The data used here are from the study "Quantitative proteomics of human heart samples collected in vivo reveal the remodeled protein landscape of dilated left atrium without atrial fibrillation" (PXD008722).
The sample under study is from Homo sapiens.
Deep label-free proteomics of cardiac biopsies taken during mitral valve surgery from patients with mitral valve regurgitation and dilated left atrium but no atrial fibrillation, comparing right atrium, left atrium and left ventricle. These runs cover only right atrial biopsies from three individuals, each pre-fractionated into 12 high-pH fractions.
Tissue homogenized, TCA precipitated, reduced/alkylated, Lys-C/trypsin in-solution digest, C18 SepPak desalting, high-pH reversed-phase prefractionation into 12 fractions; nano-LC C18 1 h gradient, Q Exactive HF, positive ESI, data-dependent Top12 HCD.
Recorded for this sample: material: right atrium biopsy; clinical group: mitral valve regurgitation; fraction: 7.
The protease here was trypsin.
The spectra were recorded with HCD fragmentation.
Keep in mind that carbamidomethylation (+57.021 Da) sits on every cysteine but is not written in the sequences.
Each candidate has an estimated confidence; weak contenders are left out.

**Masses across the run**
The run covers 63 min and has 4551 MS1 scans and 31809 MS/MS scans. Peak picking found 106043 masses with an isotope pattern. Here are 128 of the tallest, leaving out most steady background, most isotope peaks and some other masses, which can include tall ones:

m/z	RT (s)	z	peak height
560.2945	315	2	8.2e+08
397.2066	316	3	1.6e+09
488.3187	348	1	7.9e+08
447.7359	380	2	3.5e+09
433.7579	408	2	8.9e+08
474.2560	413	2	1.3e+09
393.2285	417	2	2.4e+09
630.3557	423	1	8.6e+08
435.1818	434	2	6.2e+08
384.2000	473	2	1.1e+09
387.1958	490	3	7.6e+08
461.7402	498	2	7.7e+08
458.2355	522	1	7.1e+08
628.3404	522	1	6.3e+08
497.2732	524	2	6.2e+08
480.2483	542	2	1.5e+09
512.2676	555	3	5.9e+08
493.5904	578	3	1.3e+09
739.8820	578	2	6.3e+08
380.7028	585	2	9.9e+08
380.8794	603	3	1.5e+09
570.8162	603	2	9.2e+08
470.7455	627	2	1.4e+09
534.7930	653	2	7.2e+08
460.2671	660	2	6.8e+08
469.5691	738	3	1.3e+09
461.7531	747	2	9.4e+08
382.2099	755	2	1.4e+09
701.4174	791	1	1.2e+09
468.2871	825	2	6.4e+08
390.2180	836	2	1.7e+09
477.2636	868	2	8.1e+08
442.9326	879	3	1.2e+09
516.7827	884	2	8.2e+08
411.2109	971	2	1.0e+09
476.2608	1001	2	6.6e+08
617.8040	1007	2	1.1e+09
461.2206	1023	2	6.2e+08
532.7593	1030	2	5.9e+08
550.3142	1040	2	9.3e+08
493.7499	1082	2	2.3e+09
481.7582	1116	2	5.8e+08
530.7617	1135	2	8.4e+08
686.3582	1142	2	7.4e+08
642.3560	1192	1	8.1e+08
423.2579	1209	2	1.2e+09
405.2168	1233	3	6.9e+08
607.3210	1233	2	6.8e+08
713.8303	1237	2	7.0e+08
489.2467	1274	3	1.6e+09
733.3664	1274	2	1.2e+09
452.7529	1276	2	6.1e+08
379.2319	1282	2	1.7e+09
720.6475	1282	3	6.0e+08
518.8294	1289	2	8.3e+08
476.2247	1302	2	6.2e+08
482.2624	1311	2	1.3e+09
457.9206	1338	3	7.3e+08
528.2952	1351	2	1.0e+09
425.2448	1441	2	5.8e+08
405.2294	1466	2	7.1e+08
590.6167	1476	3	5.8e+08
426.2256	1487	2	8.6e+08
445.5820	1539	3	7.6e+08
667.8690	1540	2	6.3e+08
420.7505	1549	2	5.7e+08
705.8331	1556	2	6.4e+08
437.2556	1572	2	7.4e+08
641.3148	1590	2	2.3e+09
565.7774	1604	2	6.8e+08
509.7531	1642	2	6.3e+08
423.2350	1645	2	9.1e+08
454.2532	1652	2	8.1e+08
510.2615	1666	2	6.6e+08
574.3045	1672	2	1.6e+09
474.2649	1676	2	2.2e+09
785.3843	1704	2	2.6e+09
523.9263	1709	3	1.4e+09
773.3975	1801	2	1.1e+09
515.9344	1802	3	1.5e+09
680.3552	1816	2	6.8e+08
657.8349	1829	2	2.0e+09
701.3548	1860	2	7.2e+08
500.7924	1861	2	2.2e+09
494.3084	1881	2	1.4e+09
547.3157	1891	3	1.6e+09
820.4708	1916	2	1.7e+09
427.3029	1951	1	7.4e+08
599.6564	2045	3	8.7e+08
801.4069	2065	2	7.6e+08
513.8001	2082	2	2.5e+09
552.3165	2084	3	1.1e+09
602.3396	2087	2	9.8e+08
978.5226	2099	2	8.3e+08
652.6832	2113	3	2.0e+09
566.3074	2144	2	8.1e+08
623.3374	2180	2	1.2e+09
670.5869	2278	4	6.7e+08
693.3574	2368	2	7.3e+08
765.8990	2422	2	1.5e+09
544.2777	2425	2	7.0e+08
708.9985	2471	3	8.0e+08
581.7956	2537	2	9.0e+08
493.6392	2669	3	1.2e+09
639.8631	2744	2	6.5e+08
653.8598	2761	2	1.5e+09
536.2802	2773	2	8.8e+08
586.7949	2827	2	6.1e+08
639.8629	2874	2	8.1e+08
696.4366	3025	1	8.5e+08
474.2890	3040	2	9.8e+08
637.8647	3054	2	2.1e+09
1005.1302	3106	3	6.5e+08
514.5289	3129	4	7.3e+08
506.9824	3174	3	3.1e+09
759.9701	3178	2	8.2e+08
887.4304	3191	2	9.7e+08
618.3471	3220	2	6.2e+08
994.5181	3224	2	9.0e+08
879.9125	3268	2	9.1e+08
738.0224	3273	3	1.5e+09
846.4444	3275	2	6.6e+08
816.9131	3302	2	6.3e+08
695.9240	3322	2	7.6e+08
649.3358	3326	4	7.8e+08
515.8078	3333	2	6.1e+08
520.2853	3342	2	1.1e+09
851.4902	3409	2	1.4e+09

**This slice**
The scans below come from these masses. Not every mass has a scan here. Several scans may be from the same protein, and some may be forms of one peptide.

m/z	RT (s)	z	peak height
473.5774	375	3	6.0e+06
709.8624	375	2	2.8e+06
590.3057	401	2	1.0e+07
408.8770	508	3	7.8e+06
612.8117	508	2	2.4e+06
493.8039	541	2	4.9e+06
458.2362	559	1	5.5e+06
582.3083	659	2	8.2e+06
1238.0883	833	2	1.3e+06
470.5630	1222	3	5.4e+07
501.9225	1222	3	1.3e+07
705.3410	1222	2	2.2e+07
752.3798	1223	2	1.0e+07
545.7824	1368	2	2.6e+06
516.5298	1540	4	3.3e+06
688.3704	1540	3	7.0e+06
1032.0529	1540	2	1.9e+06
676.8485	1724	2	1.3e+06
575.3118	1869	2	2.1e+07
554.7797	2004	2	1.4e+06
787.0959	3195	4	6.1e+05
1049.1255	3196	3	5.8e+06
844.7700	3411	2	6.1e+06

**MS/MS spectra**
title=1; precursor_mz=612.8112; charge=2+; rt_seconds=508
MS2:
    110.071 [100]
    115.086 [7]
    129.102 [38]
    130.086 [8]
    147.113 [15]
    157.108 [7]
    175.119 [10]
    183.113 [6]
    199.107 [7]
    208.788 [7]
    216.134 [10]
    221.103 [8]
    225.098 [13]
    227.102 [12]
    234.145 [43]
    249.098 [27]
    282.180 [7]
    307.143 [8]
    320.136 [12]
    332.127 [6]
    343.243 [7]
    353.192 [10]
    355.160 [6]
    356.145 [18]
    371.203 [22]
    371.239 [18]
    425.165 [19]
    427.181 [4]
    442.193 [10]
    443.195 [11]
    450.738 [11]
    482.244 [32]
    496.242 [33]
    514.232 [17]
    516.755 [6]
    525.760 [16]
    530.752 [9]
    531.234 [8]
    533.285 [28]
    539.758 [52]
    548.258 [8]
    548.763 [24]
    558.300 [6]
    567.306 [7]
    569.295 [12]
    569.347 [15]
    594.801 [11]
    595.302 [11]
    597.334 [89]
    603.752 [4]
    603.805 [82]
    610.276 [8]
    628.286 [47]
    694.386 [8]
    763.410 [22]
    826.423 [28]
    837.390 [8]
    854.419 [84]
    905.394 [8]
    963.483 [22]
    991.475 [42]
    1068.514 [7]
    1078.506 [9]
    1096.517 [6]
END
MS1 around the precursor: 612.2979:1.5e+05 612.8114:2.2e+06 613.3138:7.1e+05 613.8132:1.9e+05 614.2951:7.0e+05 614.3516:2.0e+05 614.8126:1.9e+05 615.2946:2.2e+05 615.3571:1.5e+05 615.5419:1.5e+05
Candidates:
1. RTLPEPCHSK (99%)
Protein: Plasma kallikrein (KLKB1, P03952)
Assignments: immonium H (110.071) | b(5) (597.334) | b(7) (854.419) | prec-H2O(2+) (603.805) | b(9)(2+) (539.758) | y(5) (628.286) | y(2) (234.145) | b(8) (991.475) | y(1)-H2O (129.102) | b(8)(2+) (496.242) | a(7) (826.423) | y(3) (371.203) | a(8) (963.483) | b(3) (371.239) | y(9)-H2O(2+) (525.760) | y(1) (147.113) | int HS (225.098) | int PE (227.102) | y(2)-H2O (216.134) | y(3)-H2O (353.192) | b(9) (1078.506) | b(9)-H2O(2+) (530.752) | b(6) (694.386) | y(5)-H2O (610.276) | b(7)-NH3 (837.390) | y(1)-NH3 (130.086) | y(4) (531.234) | a(3) (343.243) | y(9) (1068.514) | int PE-CO (199.107)

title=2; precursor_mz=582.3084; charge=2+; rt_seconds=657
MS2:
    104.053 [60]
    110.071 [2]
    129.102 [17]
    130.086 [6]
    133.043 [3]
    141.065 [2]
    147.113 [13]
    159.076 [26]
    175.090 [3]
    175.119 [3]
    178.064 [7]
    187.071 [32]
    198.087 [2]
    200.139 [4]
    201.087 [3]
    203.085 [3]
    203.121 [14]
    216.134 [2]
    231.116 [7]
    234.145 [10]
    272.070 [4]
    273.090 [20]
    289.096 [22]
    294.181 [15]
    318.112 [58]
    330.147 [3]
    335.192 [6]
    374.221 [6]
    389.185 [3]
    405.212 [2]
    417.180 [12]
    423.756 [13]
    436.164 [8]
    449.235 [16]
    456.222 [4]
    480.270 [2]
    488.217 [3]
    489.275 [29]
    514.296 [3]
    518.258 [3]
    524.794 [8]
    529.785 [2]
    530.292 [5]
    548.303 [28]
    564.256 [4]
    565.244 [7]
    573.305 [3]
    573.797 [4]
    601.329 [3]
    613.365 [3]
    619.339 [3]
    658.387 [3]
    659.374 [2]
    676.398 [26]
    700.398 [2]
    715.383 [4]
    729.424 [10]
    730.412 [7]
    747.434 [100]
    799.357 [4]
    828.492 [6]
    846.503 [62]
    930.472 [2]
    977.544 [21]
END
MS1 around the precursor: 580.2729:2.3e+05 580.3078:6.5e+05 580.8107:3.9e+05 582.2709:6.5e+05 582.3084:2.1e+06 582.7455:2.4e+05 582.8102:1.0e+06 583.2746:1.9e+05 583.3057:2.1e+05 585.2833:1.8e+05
Candidates:
1. DAMVAKVNTSK (99%)
Protein: Adenylate kinase isoenzyme 1 (AK1, P00568)
Assignments: y(7) (747.434) | y(8) (846.503) | immonium M (104.053) | b(3) (318.112) | b(2) (187.071) | y(9)(2+) (489.275) | y(5) (548.303) | a(2) (159.076) | y(6) (676.398) | y(9) (977.544) | y(1)-H2O (129.102) | y(4) (449.235) | int MV-CO (203.121) | y(8)(2+) (423.756) | y(1) (147.113) | b(4) (417.180) | y(7)-H2O (729.424) | y(2) (234.145) | y(10)(2+) (524.794) | int MV (231.116) | y(7)-NH3 (730.412) | y(8)-H2O (828.492) | y(7)(2+) (374.221) | y(1)-NH3 (130.086) | y(3) (335.192) | y(5)-H2O (530.292) | b(7) (715.383) | int AK (200.139) | prec-NH3(2+) (573.797) | a(4) (389.185) | int AM (203.085) | prec-H2O(2+) (573.305) | int AM-CO (175.090) | b(5) (488.217) | y(6)-H2O (658.387) | y(6)-NH3 (659.374) | y(2)-H2O (216.134) | y(9)-H2O(2+) (480.270) | b(9) (930.472)

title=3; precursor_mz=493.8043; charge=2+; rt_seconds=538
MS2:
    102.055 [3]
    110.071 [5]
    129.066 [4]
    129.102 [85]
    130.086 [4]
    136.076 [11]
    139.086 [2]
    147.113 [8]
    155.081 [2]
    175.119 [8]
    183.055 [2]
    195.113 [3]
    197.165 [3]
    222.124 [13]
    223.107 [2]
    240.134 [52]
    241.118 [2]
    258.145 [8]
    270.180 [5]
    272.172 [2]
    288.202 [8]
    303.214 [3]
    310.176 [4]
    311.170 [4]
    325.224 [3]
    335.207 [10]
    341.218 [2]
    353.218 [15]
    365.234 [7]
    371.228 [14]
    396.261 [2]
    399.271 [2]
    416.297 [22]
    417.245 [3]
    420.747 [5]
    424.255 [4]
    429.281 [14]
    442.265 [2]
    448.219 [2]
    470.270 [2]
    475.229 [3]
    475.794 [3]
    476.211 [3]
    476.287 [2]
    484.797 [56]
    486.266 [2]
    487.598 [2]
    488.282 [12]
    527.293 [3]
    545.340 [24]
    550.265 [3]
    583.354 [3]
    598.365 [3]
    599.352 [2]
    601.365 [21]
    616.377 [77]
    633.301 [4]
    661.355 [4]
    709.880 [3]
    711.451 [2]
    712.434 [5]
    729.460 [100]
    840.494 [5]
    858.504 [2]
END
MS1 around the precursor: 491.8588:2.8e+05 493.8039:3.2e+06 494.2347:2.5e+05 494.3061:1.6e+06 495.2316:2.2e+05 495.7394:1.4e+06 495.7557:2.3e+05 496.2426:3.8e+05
Candidates:
1. EKLAELRK (99%)
Protein: Hypoxia up-regulated protein 1 (HYOU1, Q9Y4L1)
Assignments: y(6) (729.460) | y(1)-H2O (129.102) | y(5) (616.377) | prec-H2O(2+) (484.797) | b(2)-H2O (240.134) | y(4) (545.340) | y(3) (416.297) | b(3)-H2O (353.218) | b(3) (371.228) | y(7)(2+) (429.281) | y(1) (147.113) | b(2) (258.145) | y(6)(2+) (365.234) | y(6)-NH3 (712.434) | b(7) (840.494) | b(7)(2+) (420.747) | y(1)-NH3 (130.086) | b(4)-H2O (424.255) | y(2) (303.214) | y(5)-H2O (598.365) | a(1) (102.055) | y(5)-NH3 (599.352) | int AELR (470.270) | y(6)-H2O (711.451) | b(4) (442.265) | b(2)-NH3 (241.118) | y(3)-NH3 (399.271)

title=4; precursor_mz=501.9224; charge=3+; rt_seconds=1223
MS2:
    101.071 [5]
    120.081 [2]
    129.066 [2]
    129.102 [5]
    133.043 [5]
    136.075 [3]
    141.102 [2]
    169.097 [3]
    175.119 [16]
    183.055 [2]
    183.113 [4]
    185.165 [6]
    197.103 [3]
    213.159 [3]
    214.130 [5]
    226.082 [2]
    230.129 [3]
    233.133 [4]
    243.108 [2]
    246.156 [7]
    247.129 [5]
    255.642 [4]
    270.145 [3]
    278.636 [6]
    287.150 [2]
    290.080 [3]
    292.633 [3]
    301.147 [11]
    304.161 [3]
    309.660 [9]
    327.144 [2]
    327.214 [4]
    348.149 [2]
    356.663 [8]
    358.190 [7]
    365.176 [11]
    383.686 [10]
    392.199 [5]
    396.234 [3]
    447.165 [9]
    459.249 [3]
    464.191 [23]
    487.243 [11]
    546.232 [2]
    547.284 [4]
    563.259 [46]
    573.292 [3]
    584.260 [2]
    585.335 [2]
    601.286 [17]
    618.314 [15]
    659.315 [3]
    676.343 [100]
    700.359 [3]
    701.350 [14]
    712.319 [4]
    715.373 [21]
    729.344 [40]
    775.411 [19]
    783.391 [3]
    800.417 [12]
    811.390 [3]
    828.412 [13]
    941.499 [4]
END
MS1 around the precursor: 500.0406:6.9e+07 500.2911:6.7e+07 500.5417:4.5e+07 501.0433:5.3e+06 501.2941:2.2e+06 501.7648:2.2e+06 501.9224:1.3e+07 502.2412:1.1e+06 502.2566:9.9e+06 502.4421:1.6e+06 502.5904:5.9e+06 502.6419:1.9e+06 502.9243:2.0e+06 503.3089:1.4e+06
Candidates:
1. GRICNQVLVCER (99%)
Protein: Succinate--CoA ligase [ADP-forming] subunit beta, mitochondrial (SUCLA2, Q9P2R7)
Assignments: y(5) (676.343) | y(4) (563.259) | b(6) (729.344) | y(3) (464.191) | y(6) (775.411) | b(5) (601.286) | y(1) (175.119) | a(6) (701.350) | b(7) (828.412) | a(7) (800.417) | b(5)(2+) (301.147) | b(6)(2+) (365.176) | b(4) (487.243) | y(3)-NH3 (447.165) | b(6)-NH3(2+) (356.663) | int VL-CO (185.165) | immonium C(cam) (133.043) | b(2) (214.130) | immonium Q (101.071) | b(8) (941.499) | b(3) (327.214) | b(6)-NH3 (712.319) | b(7)-NH3 (811.390) | b(2)-NH3 (197.103) | b(5)-NH3(2+) (292.633) | a(4) (459.249) | int VL (213.159) | a(5) (573.292) | y(2) (304.161) | int CE (290.080) | y(5)-NH3 (659.315) | b(5)-NH3 (584.260) | y(4)-NH3 (546.232) | int NQ (243.108)

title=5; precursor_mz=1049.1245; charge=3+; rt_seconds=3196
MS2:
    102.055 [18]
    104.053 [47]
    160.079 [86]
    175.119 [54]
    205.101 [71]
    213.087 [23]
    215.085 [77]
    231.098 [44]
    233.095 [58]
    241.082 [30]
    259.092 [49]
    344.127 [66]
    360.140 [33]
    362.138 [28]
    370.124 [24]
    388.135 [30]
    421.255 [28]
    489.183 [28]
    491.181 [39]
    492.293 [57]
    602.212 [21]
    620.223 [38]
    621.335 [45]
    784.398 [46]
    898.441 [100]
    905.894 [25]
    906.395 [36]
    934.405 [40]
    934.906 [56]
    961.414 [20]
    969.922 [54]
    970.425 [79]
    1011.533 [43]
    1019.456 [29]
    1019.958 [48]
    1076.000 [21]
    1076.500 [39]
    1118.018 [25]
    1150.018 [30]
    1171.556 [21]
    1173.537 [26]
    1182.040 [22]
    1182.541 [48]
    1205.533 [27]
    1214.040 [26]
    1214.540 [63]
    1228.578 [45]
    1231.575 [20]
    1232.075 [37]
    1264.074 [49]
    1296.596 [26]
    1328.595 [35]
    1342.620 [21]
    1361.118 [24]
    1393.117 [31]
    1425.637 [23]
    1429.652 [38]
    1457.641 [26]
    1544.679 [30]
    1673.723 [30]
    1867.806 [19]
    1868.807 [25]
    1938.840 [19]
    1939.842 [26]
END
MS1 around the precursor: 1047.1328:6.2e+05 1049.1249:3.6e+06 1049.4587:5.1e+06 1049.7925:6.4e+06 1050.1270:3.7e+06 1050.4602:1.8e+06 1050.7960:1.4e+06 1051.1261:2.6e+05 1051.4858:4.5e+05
Candidates:
1. MTEEEVEM[Oxidation]LVAGHEDSNGCINYEAFVR (99%)
Protein: Myosin light polypeptide 6 (MYL6, P60660)
Assignments: y(7) (898.441) | y(17)(2+)+i (970.425) | b(2)-H2O (215.085) | a(2) (205.101) | b(3)-H2O (344.127) | y(21)(2+)+i (1214.540) | b(2) (233.095) | y(4) (492.293) | y(16)(2+)+i (934.906) | y(1) (175.119) | y(17)(2+) (969.922) | int EE (259.092) | y(21)-CH4SO(2+)+i (1182.541) | y(18)(2+)+i (1019.958) | immonium M (104.053) | y(6) (784.398) | y(10) (1228.578) | y(5) (621.335) | int TE (231.098) | y(8) (1011.533) | y(16)(2+) (934.405) | y(19)(2+)+i (1076.500) | b(4) (491.181) | y(12) (1429.652) | b(5) (620.223) | y(15)(2+)+i (906.395) | int TEE (360.140) | int EEE (388.135) | y(14) (1673.723) | int EE-H2O (241.082) | y(13) (1544.679) | y(18)(2+) (1019.456) | b(3) (362.138) | y(3) (421.255) | int TEEE (489.183) | y(21)-NH3(2+) (1205.533) | y(21)(2+) (1214.040) | y(17)+i (1939.842) | y(16)+i (1868.807) | y(15)(2+) (905.894) | int EEE-H2O (370.124) | int TE-H2O (213.087) | y(21)-CH4SO(2+) (1182.040) | y(9) (1171.556) | y(19)(2+) (1076.000) | b(5)-H2O (602.212) | y(11) (1342.620) | y(17)-NH3(2+) (961.414) | y(16) (1867.806) | y(17) (1938.840) | immonium E (102.055)

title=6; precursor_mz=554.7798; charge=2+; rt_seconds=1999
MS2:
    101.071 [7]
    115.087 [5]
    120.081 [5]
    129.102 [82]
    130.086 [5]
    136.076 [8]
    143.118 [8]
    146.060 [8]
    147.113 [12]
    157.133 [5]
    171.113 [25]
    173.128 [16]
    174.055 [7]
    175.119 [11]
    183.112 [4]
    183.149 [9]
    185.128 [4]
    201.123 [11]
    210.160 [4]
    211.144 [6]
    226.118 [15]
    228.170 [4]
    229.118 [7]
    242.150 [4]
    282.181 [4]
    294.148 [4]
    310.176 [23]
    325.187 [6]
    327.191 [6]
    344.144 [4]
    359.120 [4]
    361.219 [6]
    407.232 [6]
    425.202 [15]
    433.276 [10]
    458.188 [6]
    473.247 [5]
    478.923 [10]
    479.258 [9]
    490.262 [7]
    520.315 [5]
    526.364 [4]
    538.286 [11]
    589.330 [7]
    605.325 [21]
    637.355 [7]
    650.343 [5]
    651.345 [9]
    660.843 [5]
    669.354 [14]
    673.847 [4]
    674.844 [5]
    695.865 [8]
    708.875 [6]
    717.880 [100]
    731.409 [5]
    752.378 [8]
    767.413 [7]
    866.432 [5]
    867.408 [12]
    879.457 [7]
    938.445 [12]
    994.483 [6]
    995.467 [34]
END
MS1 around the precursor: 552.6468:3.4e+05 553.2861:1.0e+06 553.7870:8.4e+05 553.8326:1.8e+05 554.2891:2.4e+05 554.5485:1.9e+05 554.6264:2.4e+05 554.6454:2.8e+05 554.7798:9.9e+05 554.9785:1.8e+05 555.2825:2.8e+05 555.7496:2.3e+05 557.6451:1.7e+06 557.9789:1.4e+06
Candidates:
1. LGADDVIDYK (99%)
Protein: NAD(P)H oxidoreductase RTN4IP1, mitochondrial (RTN4IP1, Q8WWV3)
Assignments: y(1)-H2O (129.102) | y(9) (995.467) | b(2) (171.113) | y(2) (310.176) | y(3) (425.202) | y(7) (867.408) | y(1) (147.113) | y(8) (938.445) | y(4) (538.286) | immonium Y (136.076) | y(6) (752.378) | a(2) (143.118) | y(5) (637.355) | y(1)-NH3 (130.086) | b(3) (242.150) | int GADD (359.120)

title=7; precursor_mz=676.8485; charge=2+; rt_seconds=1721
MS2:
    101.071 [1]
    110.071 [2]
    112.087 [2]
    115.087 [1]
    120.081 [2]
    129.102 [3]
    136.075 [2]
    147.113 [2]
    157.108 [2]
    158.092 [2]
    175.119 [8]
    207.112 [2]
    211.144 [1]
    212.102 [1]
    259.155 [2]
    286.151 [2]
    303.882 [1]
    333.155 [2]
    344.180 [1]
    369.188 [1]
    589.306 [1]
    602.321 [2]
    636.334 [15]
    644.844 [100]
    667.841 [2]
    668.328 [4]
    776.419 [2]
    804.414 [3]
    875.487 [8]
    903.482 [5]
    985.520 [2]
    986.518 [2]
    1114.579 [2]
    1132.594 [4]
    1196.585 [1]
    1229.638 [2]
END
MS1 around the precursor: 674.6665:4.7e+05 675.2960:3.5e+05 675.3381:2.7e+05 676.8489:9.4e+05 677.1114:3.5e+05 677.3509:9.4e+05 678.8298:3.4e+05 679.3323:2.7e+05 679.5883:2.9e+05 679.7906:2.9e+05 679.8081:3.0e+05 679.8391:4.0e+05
Candidates:
1. RFWNSIVM[Oxidation]QR (90%)
Protein: Coiled-coil-helix-coiled-coil-helix domain-containing protein 7 (CHCHD7, Q9BUK0)
Assignments: a(7) (875.487) | y(1) (175.119) | b(7) (903.482) | y(9)-CH4SO (1132.594) | prec-NH3(2+) (668.328) | b(6) (804.414) | b(8)-CH4SO (986.518) | prec-H2O(2+) (667.841) | y(2)-NH3 (286.151) | y(1)-H2O (157.108) | immonium F (120.081) | a(6) (776.419) | immonium R-NH3 (112.087) | y(1)-NH3 (158.092) | y(8)-CH4SO (985.520) | b(9)-CH4SO (1114.579) | immonium Q (101.071) | y(9) (1196.585)

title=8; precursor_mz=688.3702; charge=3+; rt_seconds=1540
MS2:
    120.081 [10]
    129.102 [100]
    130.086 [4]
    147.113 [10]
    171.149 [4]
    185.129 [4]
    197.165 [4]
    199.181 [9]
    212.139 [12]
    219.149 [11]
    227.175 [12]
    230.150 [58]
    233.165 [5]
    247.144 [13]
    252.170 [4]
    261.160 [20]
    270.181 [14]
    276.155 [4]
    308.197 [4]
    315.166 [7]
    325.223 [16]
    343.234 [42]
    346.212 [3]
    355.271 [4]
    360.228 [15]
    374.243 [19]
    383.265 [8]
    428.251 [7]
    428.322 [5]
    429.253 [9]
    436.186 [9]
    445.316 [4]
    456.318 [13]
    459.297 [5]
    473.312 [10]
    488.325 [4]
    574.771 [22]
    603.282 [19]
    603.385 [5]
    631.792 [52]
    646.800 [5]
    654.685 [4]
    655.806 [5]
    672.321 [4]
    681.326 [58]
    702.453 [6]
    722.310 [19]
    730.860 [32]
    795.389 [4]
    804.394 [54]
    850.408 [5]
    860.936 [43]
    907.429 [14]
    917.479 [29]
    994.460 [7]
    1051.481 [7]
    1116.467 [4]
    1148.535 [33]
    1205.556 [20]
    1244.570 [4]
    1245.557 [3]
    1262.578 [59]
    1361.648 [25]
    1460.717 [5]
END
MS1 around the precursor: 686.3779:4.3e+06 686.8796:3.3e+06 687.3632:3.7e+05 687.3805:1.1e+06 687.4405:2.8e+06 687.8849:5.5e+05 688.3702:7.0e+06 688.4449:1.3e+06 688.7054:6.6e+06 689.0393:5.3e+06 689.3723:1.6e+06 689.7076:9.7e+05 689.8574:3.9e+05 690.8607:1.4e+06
Candidates:
1. TKIIFVVGGPGSGKGTQCEK (99%)
Protein: Adenylate kinase isoenzyme 1 (AK1, P00568)
Assignments: y(1)-H2O (129.102) | y(13) (1262.578) | b(2) (230.150) | y(14)(2+) (681.326) | y(16)(2+) (804.394) | y(13)(2+) (631.792) | y(17)(2+) (860.936) | b(3) (343.234) | y(11) (1148.535) | y(15)(2+) (730.860) | y(18)(2+) (917.479) | y(14) (1361.648) | y(11)(2+) (574.771) | y(12) (1205.556) | int IF (261.160) | int IIF (374.243) | y(6) (722.310) | y(12)(2+) (603.282) | b(3)-H2O (325.223) | int IFV (360.228) | y(8) (907.429) | int FV (247.144) | b(4) (456.318) | int II (227.175) | b(2)-H2O (212.139) | int FV-CO (219.149) | immonium F (120.081) | y(1) (147.113) | int IIFV (473.312) | int II-CO (199.181) | y(3) (436.186) | y(10) (1051.481) | y(9) (994.460) | b(6) (702.453) | y(15) (1460.717) | b(5) (603.385) | int IF-CO (233.165) | a(4) (428.322) | y(7) (850.408) | int IFVV (459.297) | y(13)-H2O (1244.570) | y(1)-NH3 (130.086) | y(16)-H2O(2+) (795.389) | y(2) (276.155) | int KII (355.271) | y(19)(3+) (654.685) | y(14)-H2O(2+) (672.321) | int FVV (346.212) | y(13)-NH3 (1245.557)

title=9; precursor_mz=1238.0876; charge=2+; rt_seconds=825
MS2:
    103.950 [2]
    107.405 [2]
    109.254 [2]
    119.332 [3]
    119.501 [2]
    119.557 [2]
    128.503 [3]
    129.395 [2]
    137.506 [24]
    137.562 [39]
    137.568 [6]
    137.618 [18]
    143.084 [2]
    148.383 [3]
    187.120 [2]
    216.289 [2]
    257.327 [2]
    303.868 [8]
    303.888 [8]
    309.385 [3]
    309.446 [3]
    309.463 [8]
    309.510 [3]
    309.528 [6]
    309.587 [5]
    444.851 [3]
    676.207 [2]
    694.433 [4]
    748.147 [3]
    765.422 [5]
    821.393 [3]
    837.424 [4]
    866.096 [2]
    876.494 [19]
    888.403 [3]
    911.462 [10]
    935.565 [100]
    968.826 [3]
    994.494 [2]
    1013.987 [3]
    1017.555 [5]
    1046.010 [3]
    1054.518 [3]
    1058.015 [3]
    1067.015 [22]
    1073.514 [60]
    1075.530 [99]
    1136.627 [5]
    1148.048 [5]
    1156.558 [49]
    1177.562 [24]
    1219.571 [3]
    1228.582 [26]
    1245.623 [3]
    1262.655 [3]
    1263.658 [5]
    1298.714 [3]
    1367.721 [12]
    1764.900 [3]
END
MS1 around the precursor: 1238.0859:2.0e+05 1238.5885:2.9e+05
Candidates: unknown

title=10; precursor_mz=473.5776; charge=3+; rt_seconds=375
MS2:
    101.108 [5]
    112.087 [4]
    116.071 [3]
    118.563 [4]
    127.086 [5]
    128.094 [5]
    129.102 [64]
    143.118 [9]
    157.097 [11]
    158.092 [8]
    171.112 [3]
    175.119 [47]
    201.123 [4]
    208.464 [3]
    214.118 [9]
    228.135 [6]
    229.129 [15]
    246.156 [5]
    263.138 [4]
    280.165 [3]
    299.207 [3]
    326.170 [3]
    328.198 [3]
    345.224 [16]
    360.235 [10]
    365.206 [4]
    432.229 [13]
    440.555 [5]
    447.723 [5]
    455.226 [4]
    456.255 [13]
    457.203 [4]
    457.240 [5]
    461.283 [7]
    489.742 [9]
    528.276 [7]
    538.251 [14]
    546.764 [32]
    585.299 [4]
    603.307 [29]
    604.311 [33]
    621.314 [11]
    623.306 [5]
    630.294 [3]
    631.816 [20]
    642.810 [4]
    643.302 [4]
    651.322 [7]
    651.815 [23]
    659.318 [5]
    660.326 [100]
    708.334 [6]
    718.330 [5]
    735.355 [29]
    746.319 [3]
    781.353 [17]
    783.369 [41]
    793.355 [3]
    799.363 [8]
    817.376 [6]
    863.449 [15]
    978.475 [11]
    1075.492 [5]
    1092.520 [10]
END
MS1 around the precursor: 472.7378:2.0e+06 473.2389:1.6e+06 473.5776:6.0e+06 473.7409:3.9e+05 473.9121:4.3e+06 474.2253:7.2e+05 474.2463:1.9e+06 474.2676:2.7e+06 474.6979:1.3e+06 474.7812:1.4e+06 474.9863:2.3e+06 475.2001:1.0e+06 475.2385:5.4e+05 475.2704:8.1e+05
Candidates:
1. VGGLNDKNCTGKR (99%)
Protein: NAD(P)H oxidoreductase RTN4IP1, mitochondrial (RTN4IP1, Q8WWV3)
Assignments: y(12)(2+) (660.326) | a(2) (129.102) | y(1) (175.119) | y(9)(2+) (546.764) | y(10)(2+) (603.307) | y(6) (735.355) | y(12)-NH3(2+) (651.815) | y(11)(2+) (631.816) | y(7) (863.449) | y(7)(2+) (432.229) | b(2) (157.097) | y(8) (978.475) | y(5) (621.314) | y(9) (1092.520) | y(3) (360.235) | y(8)(2+) (489.742) | int GL-CO (143.118) | b(3) (214.118) | y(1)-NH3 (158.092) | y(12)-H2O(2+) (651.322) | y(4) (461.283) | int LN (228.135) | y(12)(3+) (440.555) | y(9)-NH3 (1075.492) | immonium K (101.108) | y(11)-NH3(2+) (623.306) | y(6)-NH3 (718.330) | immonium R-NH3 (112.087) | int GL (171.112)

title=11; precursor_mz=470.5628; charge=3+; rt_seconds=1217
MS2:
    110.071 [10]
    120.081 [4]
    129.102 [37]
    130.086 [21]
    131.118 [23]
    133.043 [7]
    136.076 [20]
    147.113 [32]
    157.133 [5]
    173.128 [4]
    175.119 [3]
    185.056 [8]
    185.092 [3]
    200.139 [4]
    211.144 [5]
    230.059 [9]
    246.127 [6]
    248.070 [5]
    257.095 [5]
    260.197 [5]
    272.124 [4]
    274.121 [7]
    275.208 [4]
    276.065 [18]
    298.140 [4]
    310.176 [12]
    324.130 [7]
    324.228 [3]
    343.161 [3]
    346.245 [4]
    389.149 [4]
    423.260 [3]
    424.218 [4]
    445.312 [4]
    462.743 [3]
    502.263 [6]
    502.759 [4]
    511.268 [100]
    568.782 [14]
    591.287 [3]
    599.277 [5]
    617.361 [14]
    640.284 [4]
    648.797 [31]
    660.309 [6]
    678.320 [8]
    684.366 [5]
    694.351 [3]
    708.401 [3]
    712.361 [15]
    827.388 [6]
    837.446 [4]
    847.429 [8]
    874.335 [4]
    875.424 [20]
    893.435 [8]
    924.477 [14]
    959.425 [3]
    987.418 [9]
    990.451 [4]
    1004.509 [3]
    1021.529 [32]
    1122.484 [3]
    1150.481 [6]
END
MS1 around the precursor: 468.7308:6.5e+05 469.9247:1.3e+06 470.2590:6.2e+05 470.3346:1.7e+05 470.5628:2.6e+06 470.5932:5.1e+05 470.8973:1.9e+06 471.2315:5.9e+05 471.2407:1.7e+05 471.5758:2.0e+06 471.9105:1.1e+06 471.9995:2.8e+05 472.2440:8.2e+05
Candidates:
1. LCDPSERELYK (99%)
Protein: Mitochondrial amidoxime reducing component 2 (MTARC2, Q969Z3)
Assignments: y(8)(2+) (511.268) | y(1)-H2O (129.102) | y(8) (1021.529) | y(1) (147.113) | y(10)(2+) (648.797) | y(1)-NH3 (130.086) | immonium Y (136.076) | int CD (276.065) | int PSEREL (712.361) | y(9)(2+) (568.782) | y(7) (924.477) | y(2) (310.176) | b(8) (987.418) | b(2) (274.121) | immonium C(cam) (133.043) | a(2) (246.127) | y(8)-H2O(2+) (502.263) | int PSERE (599.277) | int CD-CO (248.070) | y(8)-NH3(2+) (502.759) | b(3) (389.149) | y(10)-NH3(2+) (640.284) | y(6) (837.446) | y(5) (708.401) | y(7)(2+) (462.743) | int PS (185.092) | a(8) (959.425) | y(8)-NH3 (1004.509) | y(3) (423.260)

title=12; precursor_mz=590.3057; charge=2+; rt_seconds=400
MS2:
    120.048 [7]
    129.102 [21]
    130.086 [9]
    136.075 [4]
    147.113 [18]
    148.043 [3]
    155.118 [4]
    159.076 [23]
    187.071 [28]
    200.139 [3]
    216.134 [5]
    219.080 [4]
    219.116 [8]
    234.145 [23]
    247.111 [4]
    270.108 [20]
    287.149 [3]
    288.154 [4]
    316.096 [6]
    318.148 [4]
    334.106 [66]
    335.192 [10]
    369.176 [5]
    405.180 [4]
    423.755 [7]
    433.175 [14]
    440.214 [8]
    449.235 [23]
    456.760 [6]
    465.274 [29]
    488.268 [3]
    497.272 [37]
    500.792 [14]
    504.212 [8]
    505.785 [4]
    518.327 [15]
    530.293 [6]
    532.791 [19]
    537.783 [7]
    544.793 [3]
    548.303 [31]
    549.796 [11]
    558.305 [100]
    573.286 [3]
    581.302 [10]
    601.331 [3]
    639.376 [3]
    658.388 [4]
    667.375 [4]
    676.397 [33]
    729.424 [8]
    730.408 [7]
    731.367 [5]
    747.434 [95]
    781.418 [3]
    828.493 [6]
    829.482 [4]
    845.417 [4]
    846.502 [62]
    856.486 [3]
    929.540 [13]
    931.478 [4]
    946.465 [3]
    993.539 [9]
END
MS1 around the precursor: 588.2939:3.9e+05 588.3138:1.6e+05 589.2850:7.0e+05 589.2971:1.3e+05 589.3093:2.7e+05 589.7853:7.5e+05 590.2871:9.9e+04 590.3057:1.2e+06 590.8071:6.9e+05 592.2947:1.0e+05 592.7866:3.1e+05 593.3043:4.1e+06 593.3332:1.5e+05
Compared with scan 2, the neutral mass is about 15.99 Da heavier. Shared peaks include scan 2's y(2), y(3), y(4), y(5), y(6), y(7), y(8) and y(8)(2+). Moved by the same mass: that scan's b(3) to 334.106, b(4) to 433.175, b(5) to 504.212, b(9) to 946.465, y(9) to 993.539.
Candidates:
1. DAM[Oxidation]VAKVNTSK (99%)
Protein: Adenylate kinase isoenzyme 1 (AK1, P00568)
Assignments: prec-CH4SO(2+) (558.305) | y(7) (747.434) | b(3) (334.106) | y(8) (846.502) | y(9)(2+) (497.272) | y(6) (676.397) | y(5) (548.303) | y(9)-CH4SO(2+) (465.274) | b(2) (187.071) | a(2) (159.076) | y(4) (449.235) | y(2) (234.145) | y(1)-H2O (129.102) | b(3)-CH4SO (270.108) | y(10)(2+) (532.791) | y(1) (147.113) | y(10)-CH4SO(2+) (500.792) | b(4) (433.175) | y(9)-CH4SO (929.540) | prec-H2O(2+) (581.302) | y(3) (335.192) | y(1)-NH3 (130.086) | y(9) (993.539) | y(7)-H2O (729.424) | b(5) (504.212) | b(5)-CH4SO (440.214) | int M[Oxidation]V-CO (219.116) | y(7)-NH3 (730.408) | y(8)(2+) (423.755) | b(3)-H2O (316.096) | y(5)-H2O (530.293) | y(8)-H2O (828.493) | y(2)-H2O (216.134) | b(4)-CH4SO (369.176) | int AM[Oxidation]V (318.148) | a(4) (405.180) | y(8)-NH3 (829.482) | int AM[Oxidation] (219.080) | b(8) (845.417) | b(7)-CH4SO (667.375) | int M[Oxidation]V (247.111) | y(6)-H2O (658.388) | b(8)-CH4SO (781.418) | b(9) (946.465) | y(9)-H2O(2+) (488.268) | int AK (200.139)

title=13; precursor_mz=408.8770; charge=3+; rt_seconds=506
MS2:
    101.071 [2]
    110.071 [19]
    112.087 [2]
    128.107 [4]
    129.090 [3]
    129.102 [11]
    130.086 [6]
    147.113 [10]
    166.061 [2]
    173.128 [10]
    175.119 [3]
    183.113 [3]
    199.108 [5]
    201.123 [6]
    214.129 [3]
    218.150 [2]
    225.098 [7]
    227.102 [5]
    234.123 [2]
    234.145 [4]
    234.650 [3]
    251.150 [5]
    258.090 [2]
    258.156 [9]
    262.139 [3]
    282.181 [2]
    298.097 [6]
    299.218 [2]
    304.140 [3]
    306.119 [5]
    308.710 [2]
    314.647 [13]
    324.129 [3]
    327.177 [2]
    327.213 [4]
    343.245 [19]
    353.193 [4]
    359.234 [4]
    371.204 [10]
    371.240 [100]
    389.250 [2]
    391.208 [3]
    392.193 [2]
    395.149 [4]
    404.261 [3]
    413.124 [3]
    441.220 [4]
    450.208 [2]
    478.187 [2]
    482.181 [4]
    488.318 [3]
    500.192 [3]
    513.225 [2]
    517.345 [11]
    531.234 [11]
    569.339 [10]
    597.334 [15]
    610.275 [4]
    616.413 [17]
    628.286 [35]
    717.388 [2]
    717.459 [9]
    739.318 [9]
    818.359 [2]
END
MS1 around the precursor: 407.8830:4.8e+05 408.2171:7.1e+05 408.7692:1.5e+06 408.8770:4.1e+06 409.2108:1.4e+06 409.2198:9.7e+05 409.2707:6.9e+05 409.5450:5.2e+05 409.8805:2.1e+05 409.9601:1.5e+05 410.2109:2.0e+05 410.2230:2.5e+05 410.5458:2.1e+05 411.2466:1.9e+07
The same neutral mass as scan 1, at another charge and at about the same time. Recurring here: scan 1's b(3), b(5), y(1), y(2), y(3), y(4) and y(5).
Candidates:
1. RTLPEPCHSK (99%)
Protein: Plasma kallikrein (KLKB1, P03952)
Assignments: b(3) (371.240) | y(5) (628.286) | immonium H (110.071) | a(3) (343.245) | b(5) (597.334) | y(5)(2+) (314.647) | y(4) (531.234) | y(1)-H2O (129.102) | a(5) (569.339) | y(3) (371.204) | y(1) (147.113) | b(2) (258.156) | y(6)-H2O (739.318) | int HS (225.098) | y(1)-NH3 (130.086) | int CH (298.097) | int PE-CO (199.108) | int PE (227.102) | int PCHS (482.181) | y(5)-H2O (610.275) | y(2) (234.145) | int PCH (395.149) | y(3)-H2O (353.193) | b(4)(2+) (234.650) | int PC (258.090) | y(4)-H2O (513.225) | immonium R-NH3 (112.087)

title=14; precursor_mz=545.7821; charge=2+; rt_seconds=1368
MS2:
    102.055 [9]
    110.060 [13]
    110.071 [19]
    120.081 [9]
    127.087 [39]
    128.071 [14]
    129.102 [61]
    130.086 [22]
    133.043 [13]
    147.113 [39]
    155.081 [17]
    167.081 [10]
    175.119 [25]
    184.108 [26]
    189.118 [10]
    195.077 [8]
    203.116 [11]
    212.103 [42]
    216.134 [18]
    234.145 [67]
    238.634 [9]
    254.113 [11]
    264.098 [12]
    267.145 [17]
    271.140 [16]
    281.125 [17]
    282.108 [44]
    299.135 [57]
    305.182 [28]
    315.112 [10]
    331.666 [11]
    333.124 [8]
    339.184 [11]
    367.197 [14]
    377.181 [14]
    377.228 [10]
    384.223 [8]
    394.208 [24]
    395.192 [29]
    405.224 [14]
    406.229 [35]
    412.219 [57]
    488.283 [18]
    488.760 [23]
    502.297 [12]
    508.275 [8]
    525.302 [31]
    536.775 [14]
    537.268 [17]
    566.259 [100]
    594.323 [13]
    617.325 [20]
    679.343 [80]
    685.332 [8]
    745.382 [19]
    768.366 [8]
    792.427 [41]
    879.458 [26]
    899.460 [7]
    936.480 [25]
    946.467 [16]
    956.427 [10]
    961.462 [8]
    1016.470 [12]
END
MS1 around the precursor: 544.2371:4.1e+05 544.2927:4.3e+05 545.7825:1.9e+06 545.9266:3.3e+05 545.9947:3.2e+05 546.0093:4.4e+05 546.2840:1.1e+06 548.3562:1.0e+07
Candidates:
1. NPSLM[Oxidation]KQEK (99%)
Protein: Isoform 4 of [F-actin]-monooxygenase MICAL2 (MICAL2, O94851-4)
Assignments: y(5) (679.343) | y(1)-H2O (129.102) | b(4) (412.219) | b(3) (299.135) | b(3)-NH3 (282.108) | b(2) (212.103) | y(6) (792.427) | y(1) (147.113) | b(4)-NH3 (395.192) | y(7) (879.458) | a(2) (184.108) | b(4)-H2O (394.208) | y(8)(2+) (488.760) | y(1)-NH3 (130.086) | prec-NH3(2+) (537.268) | b(3)-H2O (281.125) | a(3) (271.140) | prec-H2O(2+) (536.775) | y(5)-NH3(2+) (331.666) | immonium E (102.055) | b(2)-NH3 (195.077) | a(4) (384.223)

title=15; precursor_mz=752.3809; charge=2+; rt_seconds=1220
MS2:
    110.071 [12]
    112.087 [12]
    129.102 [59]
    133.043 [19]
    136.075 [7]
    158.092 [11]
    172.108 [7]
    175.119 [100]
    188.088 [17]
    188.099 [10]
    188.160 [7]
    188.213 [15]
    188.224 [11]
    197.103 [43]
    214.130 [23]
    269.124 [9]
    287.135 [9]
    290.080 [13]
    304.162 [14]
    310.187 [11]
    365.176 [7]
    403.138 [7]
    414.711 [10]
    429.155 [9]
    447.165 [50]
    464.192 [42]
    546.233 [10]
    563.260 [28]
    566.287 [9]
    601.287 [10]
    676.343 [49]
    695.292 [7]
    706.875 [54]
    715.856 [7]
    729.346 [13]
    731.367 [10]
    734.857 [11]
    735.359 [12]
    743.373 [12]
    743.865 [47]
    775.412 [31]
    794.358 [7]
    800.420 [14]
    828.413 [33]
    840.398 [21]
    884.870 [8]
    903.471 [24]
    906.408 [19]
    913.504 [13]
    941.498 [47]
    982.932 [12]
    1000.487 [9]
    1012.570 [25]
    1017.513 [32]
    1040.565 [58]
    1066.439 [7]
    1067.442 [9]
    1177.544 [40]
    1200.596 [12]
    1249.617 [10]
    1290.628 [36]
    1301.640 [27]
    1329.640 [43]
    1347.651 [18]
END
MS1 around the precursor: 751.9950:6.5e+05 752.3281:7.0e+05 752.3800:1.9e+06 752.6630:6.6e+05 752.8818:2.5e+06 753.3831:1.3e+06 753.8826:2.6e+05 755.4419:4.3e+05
Same neutral mass as scan 4, at another charge and at about the same time. The peaks in common include scan 4's b(7), b(8), y(1), y(2), y(3), y(4), y(5) and y(6).
Candidates:
1. GRICNQVLVCER (99%)
Protein: Succinate--CoA ligase [ADP-forming] subunit beta, mitochondrial (SUCLA2, Q9P2R7)
Assignments: y(1) (175.119) | b(9) (1040.565) | y(3)-NH3 (447.165) | y(5) (676.343) | b(8) (941.498) | prec-NH3(2+) (743.865) | b(2)-NH3 (197.103) | b(11) (1329.640) | y(3) (464.192) | y(9) (1177.544) | y(10) (1290.628) | b(7) (828.413) | y(8) (1017.513) | y(6) (775.412) | y(4) (563.260) | a(11) (1301.640) | a(9) (1012.570) | y(7) (903.471) | b(2) (214.130) | immonium C(cam) (133.043) | a(7) (800.420) | y(2) (304.162) | a(8) (913.504) | b(6) (729.346) | int CE (290.080) | b(10) (1200.596) | prec-H2O(2+) (743.373) | immonium R-NH3 (112.087) | b(3)-NH3 (310.187) | y(1)-NH3 (158.092) | b(7)(2+) (414.711) | b(5) (601.287) | y(4)-NH3 (546.233) | y(2)-NH3 (287.135) | y(8)-NH3 (1000.487) | int CNQ (403.138) | b(6)(2+) (365.176)

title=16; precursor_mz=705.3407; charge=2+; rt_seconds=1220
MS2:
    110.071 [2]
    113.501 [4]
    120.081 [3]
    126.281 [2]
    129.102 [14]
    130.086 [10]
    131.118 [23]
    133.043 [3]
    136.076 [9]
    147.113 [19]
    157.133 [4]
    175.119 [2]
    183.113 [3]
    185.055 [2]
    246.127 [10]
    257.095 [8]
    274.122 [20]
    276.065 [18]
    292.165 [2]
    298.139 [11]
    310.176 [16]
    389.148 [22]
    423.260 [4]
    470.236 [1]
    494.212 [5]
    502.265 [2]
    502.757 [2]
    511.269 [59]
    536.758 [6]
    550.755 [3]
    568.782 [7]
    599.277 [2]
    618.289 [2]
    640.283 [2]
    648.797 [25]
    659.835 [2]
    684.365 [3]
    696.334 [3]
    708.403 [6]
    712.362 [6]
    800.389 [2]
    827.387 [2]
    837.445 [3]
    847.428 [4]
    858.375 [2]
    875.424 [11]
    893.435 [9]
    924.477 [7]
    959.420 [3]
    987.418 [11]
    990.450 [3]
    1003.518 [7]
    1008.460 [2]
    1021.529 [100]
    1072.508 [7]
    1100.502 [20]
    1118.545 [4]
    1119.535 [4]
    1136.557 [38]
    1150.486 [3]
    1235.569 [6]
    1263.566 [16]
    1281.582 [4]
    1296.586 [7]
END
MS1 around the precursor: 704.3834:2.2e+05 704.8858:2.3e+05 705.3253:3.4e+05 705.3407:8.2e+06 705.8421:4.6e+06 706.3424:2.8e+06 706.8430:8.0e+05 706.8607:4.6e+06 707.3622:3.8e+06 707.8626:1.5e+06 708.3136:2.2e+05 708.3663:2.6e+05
Same neutral mass as scan 11, in a different charge state and at about the same time. The peaks in common include that scan's y(3), y(5), y(6), y(7), y(8), y(8)(2+), y(9)(2+) and y(10)(2+).
Candidates:
1. LCDPSERELYK (99%)
Protein: Mitochondrial amidoxime reducing component 2 (MTARC2, Q969Z3)
Assignments: y(8) (1021.529) | y(8)(2+) (511.269) | y(9) (1136.557) | y(10)(2+) (648.797) | b(3) (389.148) | b(9) (1100.502) | b(2) (274.122) | y(1) (147.113) | int CD (276.065) | y(2) (310.176) | b(10) (1263.566) | y(1)-H2O (129.102) | b(8) (987.418) | y(1)-NH3 (130.086) | a(2) (246.127) | immonium Y (136.076) | y(7) (924.477) | y(9)(2+) (568.782) | y(8)-H2O (1003.518) | y(10) (1296.586) | a(9) (1072.508) | int PSEREL (712.362) | a(10) (1235.569) | y(5) (708.403) | b(8)(2+) (494.212) | y(9)-NH3 (1119.535) | y(3) (423.260) | y(9)-H2O (1118.545) | prec-H2O(2+) (696.334) | a(8) (959.420) | immonium C(cam) (133.043) | y(6) (837.445) | b(9)(2+) (550.755) | y(8)-H2O(2+) (502.265) | int PSERE (599.277) | y(10)-NH3(2+) (640.283) | y(2)-H2O (292.165) | b(7) (858.375) | y(8)-NH3(2+) (502.757) | int PSER (470.236)

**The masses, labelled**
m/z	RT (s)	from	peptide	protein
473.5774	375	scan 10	VGGLNDKNCTGKR	RTN4IP1
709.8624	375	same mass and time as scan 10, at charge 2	VGGLNDKNCTGKR	RTN4IP1
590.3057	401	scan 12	DAM[Oxidation]VAKVNTSK	AK1
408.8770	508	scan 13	RTLPEPCHSK	KLKB1
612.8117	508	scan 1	RTLPEPCHSK	KLKB1
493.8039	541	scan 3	EKLAELRK	HYOU1
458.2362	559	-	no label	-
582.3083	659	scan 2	DAMVAKVNTSK	AK1
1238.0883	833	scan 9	no label	-
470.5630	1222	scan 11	LCDPSERELYK	MTARC2
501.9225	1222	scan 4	GRICNQVLVCER	SUCLA2
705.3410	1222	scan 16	LCDPSERELYK	MTARC2
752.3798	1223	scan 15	GRICNQVLVCER	SUCLA2
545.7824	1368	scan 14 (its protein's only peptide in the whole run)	NPSLM[Oxidation]KQEK	MICAL2 (rests on one peptide)
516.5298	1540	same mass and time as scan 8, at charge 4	TKIIFVVGGPGSGKGTQCEK	AK1
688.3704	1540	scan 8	TKIIFVVGGPGSGKGTQCEK	AK1
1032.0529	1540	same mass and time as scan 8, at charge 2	TKIIFVVGGPGSGKGTQCEK	AK1
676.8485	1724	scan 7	RFWNSIVM[Oxidation]QR	CHCHD7
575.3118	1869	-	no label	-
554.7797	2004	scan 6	LGADDVIDYK	RTN4IP1
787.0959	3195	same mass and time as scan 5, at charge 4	MTEEEVEM[Oxidation]LVAGHEDSNGCINYEAFVR	MYL6
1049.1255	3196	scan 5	MTEEEVEM[Oxidation]LVAGHEDSNGCINYEAFVR	MYL6
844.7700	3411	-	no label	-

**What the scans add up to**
- Scans 2, 8 and 12: 2 peptides of Adenylate kinase isoenzyme 1 (AK1, P00568). These scans cover residues 8-27 and 78-88 of its 194 residues.
- Scans 6 and 10: 2 peptides of NAD(P)H oxidoreductase RTN4IP1, mitochondrial (RTN4IP1, Q8WWV3). These scans cover residues 195-207 and 247-256 of its 396 residues.